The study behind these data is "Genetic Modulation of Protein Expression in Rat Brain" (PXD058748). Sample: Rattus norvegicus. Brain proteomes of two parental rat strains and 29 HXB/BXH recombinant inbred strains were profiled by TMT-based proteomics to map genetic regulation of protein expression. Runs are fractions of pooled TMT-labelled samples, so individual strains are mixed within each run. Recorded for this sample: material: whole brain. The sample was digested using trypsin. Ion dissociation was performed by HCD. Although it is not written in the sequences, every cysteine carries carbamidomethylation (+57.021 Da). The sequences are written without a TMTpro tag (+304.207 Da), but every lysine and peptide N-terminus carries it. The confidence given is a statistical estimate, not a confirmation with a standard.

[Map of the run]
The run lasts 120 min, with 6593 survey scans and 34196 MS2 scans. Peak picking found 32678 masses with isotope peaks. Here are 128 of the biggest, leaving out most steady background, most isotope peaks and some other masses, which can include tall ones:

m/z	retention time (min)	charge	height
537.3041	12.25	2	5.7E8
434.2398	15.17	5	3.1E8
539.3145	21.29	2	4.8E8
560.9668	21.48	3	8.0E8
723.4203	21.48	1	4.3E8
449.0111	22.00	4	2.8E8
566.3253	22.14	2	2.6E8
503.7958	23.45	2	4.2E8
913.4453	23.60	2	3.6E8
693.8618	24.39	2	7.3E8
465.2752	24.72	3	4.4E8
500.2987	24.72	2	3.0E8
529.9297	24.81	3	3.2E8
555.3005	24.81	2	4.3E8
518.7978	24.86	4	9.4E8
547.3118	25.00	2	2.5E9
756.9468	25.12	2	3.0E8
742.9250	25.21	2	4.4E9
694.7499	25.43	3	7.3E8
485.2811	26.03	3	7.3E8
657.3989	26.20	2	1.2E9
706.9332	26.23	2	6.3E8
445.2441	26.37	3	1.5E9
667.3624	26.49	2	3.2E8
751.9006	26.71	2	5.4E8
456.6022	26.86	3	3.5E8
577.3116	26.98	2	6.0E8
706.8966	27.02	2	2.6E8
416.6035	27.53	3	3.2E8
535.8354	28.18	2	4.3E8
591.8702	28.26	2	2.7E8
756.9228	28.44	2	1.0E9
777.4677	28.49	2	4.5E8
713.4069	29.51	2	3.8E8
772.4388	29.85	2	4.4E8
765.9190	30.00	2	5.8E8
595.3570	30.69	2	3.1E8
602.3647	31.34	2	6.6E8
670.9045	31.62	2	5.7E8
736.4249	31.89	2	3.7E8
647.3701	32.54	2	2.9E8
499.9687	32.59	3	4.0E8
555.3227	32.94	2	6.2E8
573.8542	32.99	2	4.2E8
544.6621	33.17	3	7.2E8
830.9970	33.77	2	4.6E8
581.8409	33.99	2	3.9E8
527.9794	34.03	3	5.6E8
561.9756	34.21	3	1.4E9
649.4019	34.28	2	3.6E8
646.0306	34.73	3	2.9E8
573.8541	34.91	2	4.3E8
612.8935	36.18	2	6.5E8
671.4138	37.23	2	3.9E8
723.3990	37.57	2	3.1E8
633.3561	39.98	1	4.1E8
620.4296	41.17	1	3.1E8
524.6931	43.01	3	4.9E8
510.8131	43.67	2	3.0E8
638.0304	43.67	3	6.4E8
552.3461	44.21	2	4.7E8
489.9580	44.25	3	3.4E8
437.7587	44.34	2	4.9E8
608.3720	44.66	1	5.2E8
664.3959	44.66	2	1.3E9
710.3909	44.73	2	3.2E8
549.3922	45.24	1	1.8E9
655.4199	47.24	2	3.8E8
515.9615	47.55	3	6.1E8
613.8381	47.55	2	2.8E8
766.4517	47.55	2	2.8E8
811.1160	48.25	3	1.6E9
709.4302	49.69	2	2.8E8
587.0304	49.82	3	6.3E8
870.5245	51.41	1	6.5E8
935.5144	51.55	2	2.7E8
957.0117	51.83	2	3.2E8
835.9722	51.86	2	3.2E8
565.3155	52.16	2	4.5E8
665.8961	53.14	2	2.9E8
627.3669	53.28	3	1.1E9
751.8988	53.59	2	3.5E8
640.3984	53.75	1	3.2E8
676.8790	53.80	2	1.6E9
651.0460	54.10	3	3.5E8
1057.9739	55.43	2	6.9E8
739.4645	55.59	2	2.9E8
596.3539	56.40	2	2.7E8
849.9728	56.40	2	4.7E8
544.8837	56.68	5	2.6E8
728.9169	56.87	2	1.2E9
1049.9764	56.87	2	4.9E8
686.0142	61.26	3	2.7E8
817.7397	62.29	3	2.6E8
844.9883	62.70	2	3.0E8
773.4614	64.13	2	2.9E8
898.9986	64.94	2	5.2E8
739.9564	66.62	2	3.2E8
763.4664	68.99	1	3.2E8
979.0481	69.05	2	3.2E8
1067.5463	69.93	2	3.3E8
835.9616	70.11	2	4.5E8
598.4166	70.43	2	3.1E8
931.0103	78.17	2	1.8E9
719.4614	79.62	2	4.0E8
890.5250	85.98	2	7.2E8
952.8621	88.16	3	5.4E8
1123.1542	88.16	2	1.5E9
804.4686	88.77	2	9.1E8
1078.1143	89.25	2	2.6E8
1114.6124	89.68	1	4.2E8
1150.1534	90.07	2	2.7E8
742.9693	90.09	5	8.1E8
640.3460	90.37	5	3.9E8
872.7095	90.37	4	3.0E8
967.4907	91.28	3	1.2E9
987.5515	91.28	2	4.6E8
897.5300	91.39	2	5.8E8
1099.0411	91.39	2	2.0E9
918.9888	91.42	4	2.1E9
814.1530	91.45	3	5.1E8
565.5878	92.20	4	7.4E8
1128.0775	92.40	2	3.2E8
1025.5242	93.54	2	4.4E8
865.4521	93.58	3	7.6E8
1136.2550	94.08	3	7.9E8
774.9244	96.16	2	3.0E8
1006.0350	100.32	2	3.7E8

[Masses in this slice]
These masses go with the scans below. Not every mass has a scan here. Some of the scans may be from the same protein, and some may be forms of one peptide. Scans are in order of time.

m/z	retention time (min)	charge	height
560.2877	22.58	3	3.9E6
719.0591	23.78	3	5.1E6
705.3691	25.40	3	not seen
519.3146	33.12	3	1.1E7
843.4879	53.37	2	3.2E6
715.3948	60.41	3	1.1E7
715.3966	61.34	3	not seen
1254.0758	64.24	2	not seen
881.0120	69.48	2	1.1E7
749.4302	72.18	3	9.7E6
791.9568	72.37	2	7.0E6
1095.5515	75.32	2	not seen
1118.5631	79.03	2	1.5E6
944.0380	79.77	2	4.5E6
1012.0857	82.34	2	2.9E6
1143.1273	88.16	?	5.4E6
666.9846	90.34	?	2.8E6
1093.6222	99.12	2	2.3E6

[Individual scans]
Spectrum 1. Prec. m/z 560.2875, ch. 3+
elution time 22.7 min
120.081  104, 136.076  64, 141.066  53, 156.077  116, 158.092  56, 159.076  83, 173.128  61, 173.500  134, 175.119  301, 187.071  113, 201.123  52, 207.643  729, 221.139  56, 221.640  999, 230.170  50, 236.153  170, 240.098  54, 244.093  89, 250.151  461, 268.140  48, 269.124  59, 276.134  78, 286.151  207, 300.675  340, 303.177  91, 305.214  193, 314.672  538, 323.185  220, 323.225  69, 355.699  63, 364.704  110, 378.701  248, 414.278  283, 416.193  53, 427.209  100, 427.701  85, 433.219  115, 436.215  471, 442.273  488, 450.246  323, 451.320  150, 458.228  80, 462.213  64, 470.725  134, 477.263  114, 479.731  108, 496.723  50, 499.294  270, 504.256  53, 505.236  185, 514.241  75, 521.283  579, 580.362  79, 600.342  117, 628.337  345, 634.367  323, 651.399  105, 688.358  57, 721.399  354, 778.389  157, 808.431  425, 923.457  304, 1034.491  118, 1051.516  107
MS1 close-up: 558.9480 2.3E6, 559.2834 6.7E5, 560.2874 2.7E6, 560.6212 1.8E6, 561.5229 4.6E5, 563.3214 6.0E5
Call: HGEQDSSLAFQR - near certain
From: Secretion regulating guanine nucleotide exchange factor (Sergef, A0A8I6AL11)
Peaks accounted for:
* 120.081 = F immonium
* 158.092 = y1-NH3
* 159.076 = int. GE-CO
* 173.128 = int. SL-CO
* 175.119 = y1
* 187.071 = int. GE
* 201.123 = int. SL
* 221.640 = b1^2
* 244.093 = int. QD
* 250.151 = b2^2
* 276.134 = int. FQ
* 286.151 = y2-NH3
* 303.177 = y2
* 305.214 = whole tag
* 314.672 = b3^2
* 378.701 = b4^2
* 414.278 = a1
* 427.209 = b5-H2O^2
* 427.701 = b5-NH3^2
* 433.219 = y3-NH3
* 436.215 = b5^2
* 442.273 = b1
* 450.246 = y3
* 470.725 = b6-H2O^2
* 479.731 = b6^2
* 499.294 = b2
* 504.256 = y4-NH3
* 514.241 = b7-H2O^2
* 521.283 = y4
* 600.342 = a3
* 628.337 = b3
* 634.367 = y5
* 721.399 = y6
* 808.431 = y7
* 923.457 = y8
* 1034.491 = y9-NH3
* 1051.516 = y9

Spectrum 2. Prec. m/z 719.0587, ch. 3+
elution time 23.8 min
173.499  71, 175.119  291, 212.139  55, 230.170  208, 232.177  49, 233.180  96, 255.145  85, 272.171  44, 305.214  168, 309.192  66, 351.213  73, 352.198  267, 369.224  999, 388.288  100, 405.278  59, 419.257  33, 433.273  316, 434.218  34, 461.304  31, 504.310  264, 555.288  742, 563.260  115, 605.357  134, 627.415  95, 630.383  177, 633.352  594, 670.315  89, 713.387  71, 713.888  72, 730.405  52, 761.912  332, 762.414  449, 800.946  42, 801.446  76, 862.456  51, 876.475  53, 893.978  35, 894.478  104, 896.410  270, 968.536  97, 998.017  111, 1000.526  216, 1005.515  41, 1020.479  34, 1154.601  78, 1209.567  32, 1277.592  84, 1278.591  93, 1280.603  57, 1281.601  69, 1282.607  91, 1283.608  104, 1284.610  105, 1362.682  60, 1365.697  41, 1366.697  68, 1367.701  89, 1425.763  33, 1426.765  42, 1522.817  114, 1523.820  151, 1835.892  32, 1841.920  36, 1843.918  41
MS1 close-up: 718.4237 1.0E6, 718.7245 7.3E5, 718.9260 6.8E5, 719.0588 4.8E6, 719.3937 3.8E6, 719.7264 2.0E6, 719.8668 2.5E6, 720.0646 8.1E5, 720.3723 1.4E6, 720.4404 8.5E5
Call: QAEPPKPEDGEPPR - near certain
From: Proline-rich coiled-coil 2C (Prrc2c, A0ABK0LXS5)
Peaks accounted for:
* 175.119 = y1
* 255.145 = y2-NH3
* 272.171 = y2
* 305.214 = whole tag
* 351.213 = y3-H2O
* 352.198 = y3-NH3
* 369.224 = y3
* 405.278 = a1
* 433.273 = b1
* 504.310 = b2
* 555.288 = y5
* 605.357 = a3
* 627.415 = int. PPK
* 630.383 = b6^2
* 633.352 = b3
* 670.315 = y6
* 713.387 = y10^2
* 713.888 = y10^2 13C
* 730.405 = b4
* 761.912 = y11^2
* 762.414 = y11^2 13C
* 800.946 = b9^2
* 801.446 = b9^2 13C
* 893.978 = b11^2
* 896.410 = y8
* 968.536 = int. PPKPED
* 1425.763 = y10
* 1426.765 = y10 13C
* 1522.817 = y11
* 1523.820 = y11 13C
Likely co-fragmented peptide: NLTQDEMQR [z=2] - y3 434.218, y4 563.260, b5 876.475, b6 1005.515, y8 1020.479

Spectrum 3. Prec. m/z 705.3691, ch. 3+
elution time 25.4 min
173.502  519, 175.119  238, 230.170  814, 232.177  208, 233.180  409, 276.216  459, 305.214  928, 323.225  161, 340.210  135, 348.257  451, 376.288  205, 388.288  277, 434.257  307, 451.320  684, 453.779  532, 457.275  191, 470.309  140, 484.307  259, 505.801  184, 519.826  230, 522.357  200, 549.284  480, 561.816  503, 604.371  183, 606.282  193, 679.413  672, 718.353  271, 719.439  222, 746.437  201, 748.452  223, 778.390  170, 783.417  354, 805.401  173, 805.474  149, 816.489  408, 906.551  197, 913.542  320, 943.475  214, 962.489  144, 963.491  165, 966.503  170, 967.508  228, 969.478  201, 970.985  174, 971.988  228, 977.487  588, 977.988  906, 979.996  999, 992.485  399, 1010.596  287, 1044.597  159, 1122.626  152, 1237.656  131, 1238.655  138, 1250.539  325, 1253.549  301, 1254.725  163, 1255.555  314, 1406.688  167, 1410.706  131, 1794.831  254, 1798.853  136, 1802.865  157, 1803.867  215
Call: EDTQVDSEARPMK - near certain
From: Neural cell adhesion molecule L1 (rCG_43874, A6KRU7)
Peaks accounted for:
* 305.214 = whole tag
* 340.210 = y3^2
* 434.257 = b1
* 451.320 = y1
* 453.779 = y5^2
* 549.284 = b2
* 561.816 = y7^2
* 679.413 = y3
* 718.353 = b10^2
* 778.390 = b4
* 783.417 = y11^2
* 906.551 = y5
* 992.485 = b6
* 1122.626 = y7
* 1237.656 = y8
* 1238.655 = y8 13C

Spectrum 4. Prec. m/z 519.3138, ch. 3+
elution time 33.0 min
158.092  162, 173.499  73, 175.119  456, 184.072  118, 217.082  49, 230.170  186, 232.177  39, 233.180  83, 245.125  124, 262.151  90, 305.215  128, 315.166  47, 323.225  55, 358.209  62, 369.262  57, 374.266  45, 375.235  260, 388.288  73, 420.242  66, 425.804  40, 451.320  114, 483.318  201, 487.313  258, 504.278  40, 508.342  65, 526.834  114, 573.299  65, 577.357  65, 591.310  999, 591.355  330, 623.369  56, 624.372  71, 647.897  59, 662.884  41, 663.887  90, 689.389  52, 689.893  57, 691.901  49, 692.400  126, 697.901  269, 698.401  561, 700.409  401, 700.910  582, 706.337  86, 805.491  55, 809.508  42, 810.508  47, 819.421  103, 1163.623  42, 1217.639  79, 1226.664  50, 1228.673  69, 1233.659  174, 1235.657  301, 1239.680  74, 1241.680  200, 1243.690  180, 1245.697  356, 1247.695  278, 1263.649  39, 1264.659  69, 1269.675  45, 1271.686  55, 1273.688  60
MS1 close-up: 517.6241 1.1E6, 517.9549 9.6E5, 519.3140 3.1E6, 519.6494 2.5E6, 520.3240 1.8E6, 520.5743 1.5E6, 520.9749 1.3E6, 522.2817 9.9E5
Call: KLDSELSR - near certain
From: Adhesion G protein-coupled receptor B1 (Adgrb1, C0HL12)
Peaks accounted for:
* 158.092 = y1-NH3
* 175.119 = y1
* 245.125 = y2-NH3
* 262.151 = y2
* 305.215 = whole tag
* 358.209 = y3-NH3
* 369.262 = b1^2
* 375.235 = y3
* 425.804 = b2^2
* 483.318 = b3^2
* 504.278 = y4
* 526.834 = b4^2
* 573.299 = y5-H2O
* 591.310 = y5
* 591.355 = b5^2
* 647.897 = b6^2
* 706.337 = y6
* 819.421 = y7

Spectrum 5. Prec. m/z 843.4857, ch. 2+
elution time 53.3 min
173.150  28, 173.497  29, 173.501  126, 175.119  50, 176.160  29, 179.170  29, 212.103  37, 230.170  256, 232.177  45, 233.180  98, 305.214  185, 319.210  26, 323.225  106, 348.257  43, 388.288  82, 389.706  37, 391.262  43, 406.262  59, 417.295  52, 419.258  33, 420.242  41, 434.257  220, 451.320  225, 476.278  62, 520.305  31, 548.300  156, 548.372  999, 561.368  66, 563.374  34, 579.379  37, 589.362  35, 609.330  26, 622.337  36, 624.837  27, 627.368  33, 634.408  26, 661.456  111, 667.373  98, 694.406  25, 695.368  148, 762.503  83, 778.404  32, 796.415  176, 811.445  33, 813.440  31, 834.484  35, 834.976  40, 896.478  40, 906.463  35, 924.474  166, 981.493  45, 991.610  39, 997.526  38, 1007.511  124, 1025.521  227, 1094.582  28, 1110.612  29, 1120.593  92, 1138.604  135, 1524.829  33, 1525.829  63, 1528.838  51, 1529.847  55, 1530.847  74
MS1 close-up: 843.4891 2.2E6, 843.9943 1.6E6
Call: ENFTQTLPK - near certain
From: Family with sequence similarity 171, member B (Fam171b, D3ZTG3)
Peaks accounted for:
* 305.214 = whole tag
* 406.262 = a1
* 434.257 = b1
* 451.320 = y1
* 520.305 = a2
* 548.300 = b2
* 548.372 = y2
* 661.456 = y3
* 667.373 = a3
* 695.368 = b3
* 762.503 = y4
* 778.404 = b4-H2O
* 796.415 = b4
* 834.484 = p-H2O^2
* 834.976 = p-NH3^2
* 896.478 = a5
* 906.463 = b5-H2O
* 924.474 = b5
* 991.610 = y6
* 997.526 = a6
* 1007.511 = b6-H2O
* 1025.521 = b6
* 1110.612 = a7
* 1120.593 = b7-H2O
* 1138.604 = b7

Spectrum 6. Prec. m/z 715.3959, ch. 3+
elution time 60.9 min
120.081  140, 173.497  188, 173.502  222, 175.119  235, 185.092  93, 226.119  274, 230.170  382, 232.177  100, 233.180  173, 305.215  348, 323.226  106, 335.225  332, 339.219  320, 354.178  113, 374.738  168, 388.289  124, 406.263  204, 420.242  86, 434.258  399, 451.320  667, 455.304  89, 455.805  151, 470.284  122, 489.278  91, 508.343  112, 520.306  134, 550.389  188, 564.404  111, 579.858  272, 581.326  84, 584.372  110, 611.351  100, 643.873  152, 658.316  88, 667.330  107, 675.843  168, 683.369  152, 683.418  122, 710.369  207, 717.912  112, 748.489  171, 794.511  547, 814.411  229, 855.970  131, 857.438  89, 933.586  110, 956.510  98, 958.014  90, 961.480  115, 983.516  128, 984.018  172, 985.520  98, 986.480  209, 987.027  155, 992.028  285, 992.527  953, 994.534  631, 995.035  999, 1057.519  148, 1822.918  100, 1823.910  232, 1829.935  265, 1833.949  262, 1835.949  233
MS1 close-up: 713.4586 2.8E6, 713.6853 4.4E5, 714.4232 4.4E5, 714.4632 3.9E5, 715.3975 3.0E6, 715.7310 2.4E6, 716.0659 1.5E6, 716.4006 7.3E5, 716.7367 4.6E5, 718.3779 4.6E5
Call: EFEFEAHRPFVK - near certain
From: Sodium channel regulatory subunit beta-3 (Scn3b, Q9JK00)
Peaks accounted for:
* 120.081 = F immonium
* 305.215 = whole tag
* 406.263 = a1
* 434.258 = b1
* 451.320 = y1
* 550.389 = y2
* 579.858 = y7^2
* 581.326 = b2
* 667.330 = b8-NH3^2
* 675.843 = b8^2
* 710.369 = b3
* 717.912 = y9^2
* 794.511 = y4
* 855.970 = y11^2
* 857.438 = b4
* 933.586 = y5-NH3
* 986.480 = b5
* 1057.519 = b6

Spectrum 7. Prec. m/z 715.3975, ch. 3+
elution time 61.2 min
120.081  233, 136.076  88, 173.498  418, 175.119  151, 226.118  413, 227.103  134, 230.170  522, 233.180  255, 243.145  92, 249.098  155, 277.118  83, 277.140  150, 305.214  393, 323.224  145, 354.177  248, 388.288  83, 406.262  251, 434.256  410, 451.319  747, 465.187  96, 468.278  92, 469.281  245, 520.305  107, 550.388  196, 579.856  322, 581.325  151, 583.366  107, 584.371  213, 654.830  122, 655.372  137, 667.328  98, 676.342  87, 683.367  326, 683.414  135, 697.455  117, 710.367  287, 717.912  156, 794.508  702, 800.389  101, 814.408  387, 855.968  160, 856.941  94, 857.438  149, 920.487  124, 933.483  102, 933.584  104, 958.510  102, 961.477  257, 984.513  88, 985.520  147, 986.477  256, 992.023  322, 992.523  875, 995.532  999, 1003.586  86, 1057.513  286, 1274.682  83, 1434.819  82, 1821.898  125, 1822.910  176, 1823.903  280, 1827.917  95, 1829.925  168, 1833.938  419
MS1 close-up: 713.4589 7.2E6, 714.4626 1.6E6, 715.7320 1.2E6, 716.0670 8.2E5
The same precursor as scan 6 and at about the same time. Shared peaks include scan 6's b5, b6, y1, y2, y4, y7^2, y9^2 and y11^2.
Call: EFEFEAHRPFVK - near certain
From: Sodium channel regulatory subunit beta-3 (Scn3b, Q9JK00)
Peaks accounted for:
* 120.081 = F immonium
* 305.214 = whole tag
* 406.262 = a1
* 434.256 = b1
* 451.319 = y1
* 550.388 = y2
* 579.856 = y7^2
* 581.325 = b2
* 667.328 = b8-NH3^2
* 697.455 = y3
* 710.367 = b3
* 717.912 = y9^2
* 794.508 = y4
* 855.968 = y11^2
* 857.438 = b4
* 933.584 = y5-NH3
* 986.477 = b5
* 1057.513 = b6
* 1434.819 = y9

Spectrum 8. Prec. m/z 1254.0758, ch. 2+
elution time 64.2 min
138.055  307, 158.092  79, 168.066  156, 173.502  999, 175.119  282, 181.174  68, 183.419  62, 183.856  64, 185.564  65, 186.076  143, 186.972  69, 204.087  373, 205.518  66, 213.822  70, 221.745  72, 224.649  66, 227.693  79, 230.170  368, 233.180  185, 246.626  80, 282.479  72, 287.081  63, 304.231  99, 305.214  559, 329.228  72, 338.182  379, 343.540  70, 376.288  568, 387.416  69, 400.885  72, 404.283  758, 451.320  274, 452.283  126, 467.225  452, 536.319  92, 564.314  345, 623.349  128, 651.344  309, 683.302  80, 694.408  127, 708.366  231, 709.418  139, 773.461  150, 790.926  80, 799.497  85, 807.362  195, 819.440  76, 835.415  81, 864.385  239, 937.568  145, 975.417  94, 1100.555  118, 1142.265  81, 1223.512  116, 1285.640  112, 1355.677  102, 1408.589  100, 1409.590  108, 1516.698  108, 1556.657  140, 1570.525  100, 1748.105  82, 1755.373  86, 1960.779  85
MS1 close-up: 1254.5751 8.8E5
Call: VCSGPFFGGAACQGPQDEYR - near certain
From: Adhesion G protein-coupled receptor B1 (Adgrb1, C0HL12)
Peaks accounted for:
* 158.092 = y1-NH3
* 175.119 = y1
* 305.214 = whole tag
* 338.182 = y2
* 376.288 = a1
* 404.283 = b1
* 467.225 = y3
* 536.319 = a2
* 564.314 = b2
* 623.349 = a3
* 651.344 = b3
* 708.366 = b4
* 807.362 = y6
* 864.385 = y7
* 975.417 = y8-NH3
* 1223.512 = y10
* 1355.677 = b11
* 1408.589 = y13
* 1409.590 = y13 13C

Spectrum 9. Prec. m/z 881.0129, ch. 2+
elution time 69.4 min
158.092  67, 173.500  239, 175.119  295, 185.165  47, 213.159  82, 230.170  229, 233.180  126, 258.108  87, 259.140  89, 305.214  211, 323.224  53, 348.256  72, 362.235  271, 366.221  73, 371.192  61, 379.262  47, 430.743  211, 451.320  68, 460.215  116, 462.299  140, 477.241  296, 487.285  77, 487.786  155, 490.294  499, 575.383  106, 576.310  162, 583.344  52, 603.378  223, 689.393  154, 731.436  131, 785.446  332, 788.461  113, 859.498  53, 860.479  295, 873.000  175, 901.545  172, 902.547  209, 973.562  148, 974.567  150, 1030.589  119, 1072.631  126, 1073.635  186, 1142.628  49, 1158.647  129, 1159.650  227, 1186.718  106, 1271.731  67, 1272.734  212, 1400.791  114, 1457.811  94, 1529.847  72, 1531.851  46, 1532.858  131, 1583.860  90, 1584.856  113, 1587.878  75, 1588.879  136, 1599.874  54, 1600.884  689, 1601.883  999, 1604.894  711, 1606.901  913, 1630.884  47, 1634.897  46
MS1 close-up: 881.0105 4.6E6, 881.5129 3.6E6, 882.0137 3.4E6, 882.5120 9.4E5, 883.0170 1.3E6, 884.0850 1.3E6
Call: GQIQEIVLVGGSTR - near certain
From: Heat shock-related 70 kDa protein 2 (Hspa2, P14659)
Peaks accounted for:
* 158.092 = y1-NH3
* 175.119 = y1
* 259.140 = y2-NH3
* 305.214 = whole tag
* 362.235 = b1
* 371.192 = int. IQE
* 460.215 = y5-NH3
* 462.299 = a2
* 477.241 = y5
* 490.294 = b2
* 575.383 = a3
* 576.310 = y6
* 603.378 = b3
* 689.393 = y7
* 731.436 = b4
* 788.461 = y8
* 860.479 = b5
* 901.545 = y9
* 973.562 = b6
* 974.567 = b6 13C
* 1030.589 = y10
* 1072.631 = b7
* 1158.647 = y11
* 1271.731 = y12

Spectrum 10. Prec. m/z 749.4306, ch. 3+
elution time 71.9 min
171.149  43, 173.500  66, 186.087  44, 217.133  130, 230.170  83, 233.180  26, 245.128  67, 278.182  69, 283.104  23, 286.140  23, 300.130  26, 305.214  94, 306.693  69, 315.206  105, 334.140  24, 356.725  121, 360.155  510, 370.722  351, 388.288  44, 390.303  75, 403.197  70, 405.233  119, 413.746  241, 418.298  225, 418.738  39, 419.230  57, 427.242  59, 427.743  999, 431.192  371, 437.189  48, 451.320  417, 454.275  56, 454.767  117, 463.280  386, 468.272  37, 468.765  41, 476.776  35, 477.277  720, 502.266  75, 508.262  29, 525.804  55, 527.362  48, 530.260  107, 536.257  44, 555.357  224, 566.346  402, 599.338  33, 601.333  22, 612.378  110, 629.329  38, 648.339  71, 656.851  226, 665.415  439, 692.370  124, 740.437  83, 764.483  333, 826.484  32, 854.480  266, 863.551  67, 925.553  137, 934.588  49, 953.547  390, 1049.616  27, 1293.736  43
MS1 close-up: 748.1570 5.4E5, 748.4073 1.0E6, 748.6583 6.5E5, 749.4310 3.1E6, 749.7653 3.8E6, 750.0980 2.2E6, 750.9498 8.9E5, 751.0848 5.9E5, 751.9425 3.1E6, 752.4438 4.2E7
Call: IHGQNVPFDAVVVDK - near certain
From: Calsyntenin-1 (Clstn1, Q6Q0N0)
Peaks accounted for:
* 186.087 = int. GQ
* 217.133 = int. PF-CO
* 245.128 = int. PF
* 278.182 = b2^2
* 286.140 = int. DAV
* 300.130 = int. GQN
* 305.214 = whole tag
* 306.693 = b3^2
* 334.140 = int. FDA
* 360.155 = int. PFD
* 370.722 = b4^2
* 390.303 = a1
* 418.298 = b1
* 418.738 = b5-H2O^2
* 419.230 = b5-NH3^2
* 427.743 = b5^2
* 431.192 = int. PFDA
* 437.189 = int. HGQN
* 451.320 = y1
* 468.272 = b6-H2O^2
* 468.765 = b6-NH3^2
* 477.277 = b6^2
* 525.804 = b7^2
* 527.362 = a2
* 530.260 = int. PFDAV
* 555.357 = b2
* 566.346 = y2
* 599.338 = b8^2
* 612.378 = b3
* 629.329 = int. PFDAVV
* 648.339 = b9-NH3^2
* 656.851 = b9^2
* 665.415 = y3
* 692.370 = b10^2
* 740.437 = b4
* 764.483 = y4
* 826.484 = a5
* 854.480 = b5
* 863.551 = y5
* 925.553 = a6
* 934.588 = y6
* 953.547 = b6
* 1049.616 = y7
* 1293.736 = y9

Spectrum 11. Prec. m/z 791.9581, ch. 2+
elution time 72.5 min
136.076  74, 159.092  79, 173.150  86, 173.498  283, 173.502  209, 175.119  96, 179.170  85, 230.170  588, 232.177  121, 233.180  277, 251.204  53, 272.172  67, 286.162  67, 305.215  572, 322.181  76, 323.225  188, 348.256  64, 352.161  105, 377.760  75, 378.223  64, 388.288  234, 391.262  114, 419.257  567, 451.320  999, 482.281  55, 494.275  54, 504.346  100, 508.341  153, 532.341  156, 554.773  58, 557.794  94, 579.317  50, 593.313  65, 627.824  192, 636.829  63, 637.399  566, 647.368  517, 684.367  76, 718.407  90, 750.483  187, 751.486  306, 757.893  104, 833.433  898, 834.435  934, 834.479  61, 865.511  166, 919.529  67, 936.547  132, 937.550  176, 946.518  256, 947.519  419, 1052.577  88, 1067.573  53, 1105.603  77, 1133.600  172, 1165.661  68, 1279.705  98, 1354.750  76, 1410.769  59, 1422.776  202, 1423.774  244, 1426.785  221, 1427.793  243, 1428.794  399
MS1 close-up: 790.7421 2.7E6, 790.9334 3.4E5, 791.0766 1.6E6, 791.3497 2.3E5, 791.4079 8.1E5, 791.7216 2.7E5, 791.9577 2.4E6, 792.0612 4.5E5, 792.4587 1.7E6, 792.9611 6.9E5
Call: NLDADIWK - near certain
From: E3 ubiquitin-protein ligase UBR4 (Ubr4, Q2TL32)
Peaks accounted for:
* 159.092 = W immonium
* 305.215 = whole tag
* 391.262 = a1
* 419.257 = b1
* 451.320 = y1
* 504.346 = a2
* 532.341 = b2
* 637.399 = y2
* 647.368 = b3
* 718.407 = b4
* 750.483 = y3
* 833.433 = b5
* 834.435 = b5 13C
* 865.511 = y4
* 919.529 = y5-NH3
* 936.547 = y5
* 946.518 = b6

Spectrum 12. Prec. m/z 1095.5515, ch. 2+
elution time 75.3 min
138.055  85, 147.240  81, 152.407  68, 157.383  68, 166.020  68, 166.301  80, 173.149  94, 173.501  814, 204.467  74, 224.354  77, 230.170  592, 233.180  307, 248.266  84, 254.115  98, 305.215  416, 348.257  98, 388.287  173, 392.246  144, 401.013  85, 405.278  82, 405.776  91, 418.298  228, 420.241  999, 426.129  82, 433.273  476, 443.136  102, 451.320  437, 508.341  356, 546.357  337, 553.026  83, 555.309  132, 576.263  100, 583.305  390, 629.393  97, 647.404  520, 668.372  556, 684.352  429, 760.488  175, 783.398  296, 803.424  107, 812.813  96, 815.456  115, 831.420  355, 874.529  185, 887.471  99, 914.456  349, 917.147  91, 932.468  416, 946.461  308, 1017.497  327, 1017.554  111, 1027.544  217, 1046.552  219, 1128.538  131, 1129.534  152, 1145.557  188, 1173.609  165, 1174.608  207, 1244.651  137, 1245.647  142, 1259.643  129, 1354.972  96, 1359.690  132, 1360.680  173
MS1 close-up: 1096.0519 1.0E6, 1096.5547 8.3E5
Call: DYTFTIQAYDCGK - near certain
From: Calsyntenin-1 (Clstn1, Q6Q0N0)
Peaks accounted for:
* 305.215 = whole tag
* 392.246 = a1
* 420.241 = b1
* 451.320 = y1
* 508.341 = y2
* 555.309 = a2
* 583.305 = b2
* 668.372 = y3
* 684.352 = b3
* 783.398 = y4
* 803.424 = a4
* 831.420 = b4
* 914.456 = b5-H2O
* 932.468 = b5
* 946.461 = y5
* 1017.497 = y6
* 1027.544 = b6-H2O
* 1128.538 = y7-NH3
* 1129.534 = y7-NH3 13C
* 1145.557 = y7
* 1173.609 = b7
* 1174.608 = b7 13C
* 1244.651 = b8
* 1245.647 = b8 13C
* 1359.690 = y9

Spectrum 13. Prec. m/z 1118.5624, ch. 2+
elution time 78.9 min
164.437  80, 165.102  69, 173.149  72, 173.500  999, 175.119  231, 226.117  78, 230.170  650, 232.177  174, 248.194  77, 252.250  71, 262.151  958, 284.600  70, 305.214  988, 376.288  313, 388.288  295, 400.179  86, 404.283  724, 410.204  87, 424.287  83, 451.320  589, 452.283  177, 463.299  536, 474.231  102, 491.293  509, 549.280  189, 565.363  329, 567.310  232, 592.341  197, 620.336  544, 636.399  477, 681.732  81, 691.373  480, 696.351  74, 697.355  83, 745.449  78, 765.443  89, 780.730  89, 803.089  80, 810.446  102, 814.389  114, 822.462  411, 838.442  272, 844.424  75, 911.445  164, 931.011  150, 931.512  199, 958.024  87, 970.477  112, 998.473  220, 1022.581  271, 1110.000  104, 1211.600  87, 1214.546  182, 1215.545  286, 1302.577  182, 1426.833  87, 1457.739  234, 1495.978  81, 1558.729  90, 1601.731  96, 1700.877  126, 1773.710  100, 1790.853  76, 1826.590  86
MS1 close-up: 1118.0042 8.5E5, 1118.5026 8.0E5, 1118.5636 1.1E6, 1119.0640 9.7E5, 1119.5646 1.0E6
Call: WEAFCTDSLGEANK - near certain
From: Protein phosphatase 6, regulatory subunit 3 (Ppp6r3, A0ABK0LZ23)
Peaks accounted for:
* 305.214 = whole tag
* 451.320 = y1
* 463.299 = a1
* 491.293 = b1
* 565.363 = y2
* 592.341 = a2
* 620.336 = b2
* 636.399 = y3
* 691.373 = b3
* 765.443 = y4
* 810.446 = a4
* 822.462 = y5
* 838.442 = b4
* 970.477 = a5
* 998.473 = b5
* 1022.581 = y7
* 1214.546 = b7

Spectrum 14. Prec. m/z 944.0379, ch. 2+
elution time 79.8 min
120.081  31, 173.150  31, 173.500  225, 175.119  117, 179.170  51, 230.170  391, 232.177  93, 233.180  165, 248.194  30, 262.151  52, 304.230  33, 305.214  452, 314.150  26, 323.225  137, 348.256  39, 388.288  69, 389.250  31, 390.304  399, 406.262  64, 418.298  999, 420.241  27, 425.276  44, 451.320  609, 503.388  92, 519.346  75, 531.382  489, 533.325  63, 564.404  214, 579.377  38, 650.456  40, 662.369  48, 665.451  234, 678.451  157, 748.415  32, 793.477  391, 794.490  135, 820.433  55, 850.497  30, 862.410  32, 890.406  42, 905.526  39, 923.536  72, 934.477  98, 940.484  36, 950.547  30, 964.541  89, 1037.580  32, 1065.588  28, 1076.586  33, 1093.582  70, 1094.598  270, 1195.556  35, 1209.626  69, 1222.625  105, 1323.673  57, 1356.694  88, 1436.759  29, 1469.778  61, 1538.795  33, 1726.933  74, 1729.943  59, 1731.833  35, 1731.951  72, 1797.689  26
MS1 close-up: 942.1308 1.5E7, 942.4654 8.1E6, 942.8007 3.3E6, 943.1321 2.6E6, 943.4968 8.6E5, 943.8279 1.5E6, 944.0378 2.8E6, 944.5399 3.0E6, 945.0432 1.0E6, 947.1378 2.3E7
Call: LIFDGNEETLK - near certain
From: Carnitine O-palmitoyltransferase 2, mitochondrial (Cpt2, P18886)
Peaks accounted for:
* 120.081 = F immonium
* 305.214 = whole tag
* 390.304 = a1
* 418.298 = b1
* 451.320 = y1
* 503.388 = a2
* 531.382 = b2
* 564.404 = y2
* 650.456 = a3
* 665.451 = y3
* 678.451 = b3
* 793.477 = b4
* 794.490 = y4
* 850.497 = b5
* 905.526 = y5-H2O
* 923.536 = y5
* 964.541 = b6
* 1037.580 = y6
* 1065.588 = a7
* 1076.586 = y7-H2O
* 1093.582 = b7
* 1094.598 = y7
* 1209.626 = y8
* 1222.625 = b8
* 1323.673 = b9
* 1356.694 = y9
* 1436.759 = b10
* 1469.778 = y10

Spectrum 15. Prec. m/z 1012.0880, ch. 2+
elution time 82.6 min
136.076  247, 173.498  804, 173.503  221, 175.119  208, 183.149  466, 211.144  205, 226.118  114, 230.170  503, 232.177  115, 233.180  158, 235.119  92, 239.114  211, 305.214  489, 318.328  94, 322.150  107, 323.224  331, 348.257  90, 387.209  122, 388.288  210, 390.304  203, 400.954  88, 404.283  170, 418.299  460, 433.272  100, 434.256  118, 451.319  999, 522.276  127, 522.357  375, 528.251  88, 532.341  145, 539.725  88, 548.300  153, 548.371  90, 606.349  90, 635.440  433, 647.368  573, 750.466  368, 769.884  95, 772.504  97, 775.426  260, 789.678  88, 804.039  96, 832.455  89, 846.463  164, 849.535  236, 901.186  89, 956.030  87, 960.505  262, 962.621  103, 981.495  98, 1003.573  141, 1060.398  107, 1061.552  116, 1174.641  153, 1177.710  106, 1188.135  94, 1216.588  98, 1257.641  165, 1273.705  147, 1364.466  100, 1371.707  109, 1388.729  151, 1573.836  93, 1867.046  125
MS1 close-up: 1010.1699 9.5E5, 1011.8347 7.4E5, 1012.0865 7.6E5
Call: LNDQANTLVDLAK - near certain
From: Small conductance calcium-activated potassium channel protein 2 (Kcnn2, P70604)
Peaks accounted for:
* 305.214 = whole tag
* 390.304 = a1
* 418.299 = b1
* 451.319 = y1
* 522.357 = y2
* 532.341 = b2
* 635.440 = y3
* 647.368 = b3
* 750.466 = y4
* 775.426 = b4
* 846.463 = b5
* 849.535 = y5
* 960.505 = b6
* 962.621 = y6
* 1003.573 = p-NH3^2
* 1061.552 = b7
* 1174.641 = b8
* 1177.710 = y8
* 1273.705 = b9
* 1371.707 = b10-NH3
* 1388.729 = b10

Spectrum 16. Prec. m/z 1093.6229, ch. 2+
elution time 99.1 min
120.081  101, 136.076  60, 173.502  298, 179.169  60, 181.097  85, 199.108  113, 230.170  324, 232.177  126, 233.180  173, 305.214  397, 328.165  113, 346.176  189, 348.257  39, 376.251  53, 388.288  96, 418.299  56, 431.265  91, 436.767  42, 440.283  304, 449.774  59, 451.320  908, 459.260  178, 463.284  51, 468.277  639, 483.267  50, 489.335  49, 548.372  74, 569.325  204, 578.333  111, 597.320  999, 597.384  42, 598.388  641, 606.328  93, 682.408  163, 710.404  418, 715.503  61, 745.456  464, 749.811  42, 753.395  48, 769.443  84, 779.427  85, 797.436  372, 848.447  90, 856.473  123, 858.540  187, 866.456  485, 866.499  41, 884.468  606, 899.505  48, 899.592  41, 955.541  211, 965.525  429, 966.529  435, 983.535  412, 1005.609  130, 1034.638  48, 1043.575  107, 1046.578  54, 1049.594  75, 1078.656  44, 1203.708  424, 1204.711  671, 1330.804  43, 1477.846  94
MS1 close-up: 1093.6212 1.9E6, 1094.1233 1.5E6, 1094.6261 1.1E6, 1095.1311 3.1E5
Call: YEISSVPTFLFFK - near certain
From: Glutaredoxin-3 (Glrx3, Q9JLZ1)
Peaks accounted for:
* 120.081 = F immonium
* 136.076 = Y immonium
* 181.097 = int. PT-H2O
* 199.108 = int. PT
* 305.214 = whole tag
* 328.165 = int. PTF-H2O
* 346.176 = int. PTF
* 440.283 = a1
* 451.320 = y1
* 459.260 = int. PTFL
* 468.277 = b1
* 569.325 = a2
* 597.320 = b2
* 598.388 = y2
* 606.328 = int. PTFLF
* 682.408 = a3
* 710.404 = b3
* 745.456 = y3
* 753.395 = int. PTFLFF
* 769.443 = a4
* 779.427 = b4-H2O
* 797.436 = b4
* 856.473 = a5
* 858.540 = y4
* 866.456 = b5-H2O
* 884.468 = b5
* 955.541 = a6
* 965.525 = b6-H2O
* 966.529 = b6-H2O 13C
* 983.535 = b6
* 1005.609 = y5
* 1203.708 = y7

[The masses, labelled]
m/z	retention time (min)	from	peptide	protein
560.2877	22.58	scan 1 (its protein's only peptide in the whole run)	HGEQDSSLAFQR	Sergef (rests on one peptide)
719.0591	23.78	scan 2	QAEPPKPEDGEPPR	Prrc2c
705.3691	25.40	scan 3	EDTQVDSEARPMK	Neural cell adhesion molecule L1 (A6KRU7)
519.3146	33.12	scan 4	KLDSELSR	Adgrb1
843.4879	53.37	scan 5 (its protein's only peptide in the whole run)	ENFTQTLPK	Fam171b (rests on one peptide)
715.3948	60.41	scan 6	EFEFEAHRPFVK	Scn3b
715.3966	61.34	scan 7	EFEFEAHRPFVK	Scn3b
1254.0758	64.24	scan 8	VCSGPFFGGAACQGPQDEYR	Adgrb1
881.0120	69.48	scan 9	GQIQEIVLVGGSTR	Hspa2
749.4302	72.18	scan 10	IHGQNVPFDAVVVDK	Clstn1
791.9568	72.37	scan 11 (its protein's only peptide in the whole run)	NLDADIWK	Ubr4 (rests on one peptide)
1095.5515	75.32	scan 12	DYTFTIQAYDCGK	Clstn1
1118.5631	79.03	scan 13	WEAFCTDSLGEANK	Ppp6r3
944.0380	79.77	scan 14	LIFDGNEETLK	Cpt2
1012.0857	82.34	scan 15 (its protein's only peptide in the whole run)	LNDQANTLVDLAK	Kcnn2 (rests on one peptide)
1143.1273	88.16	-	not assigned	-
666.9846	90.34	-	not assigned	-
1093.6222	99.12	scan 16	YEISSVPTFLFFK	Glrx3

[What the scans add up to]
- Scans 4 and 8: 2 peptides of Adhesion G protein-coupled receptor B1 (Adgrb1, C0HL12). These scans cover residues 544-563 and 1322-1329 of its 1577 residues.
- Scans 10 and 12: 2 peptides of Calsyntenin-1 (Clstn1, Q6Q0N0). These scans cover residues 79-93 and 113-125 of its 952 residues.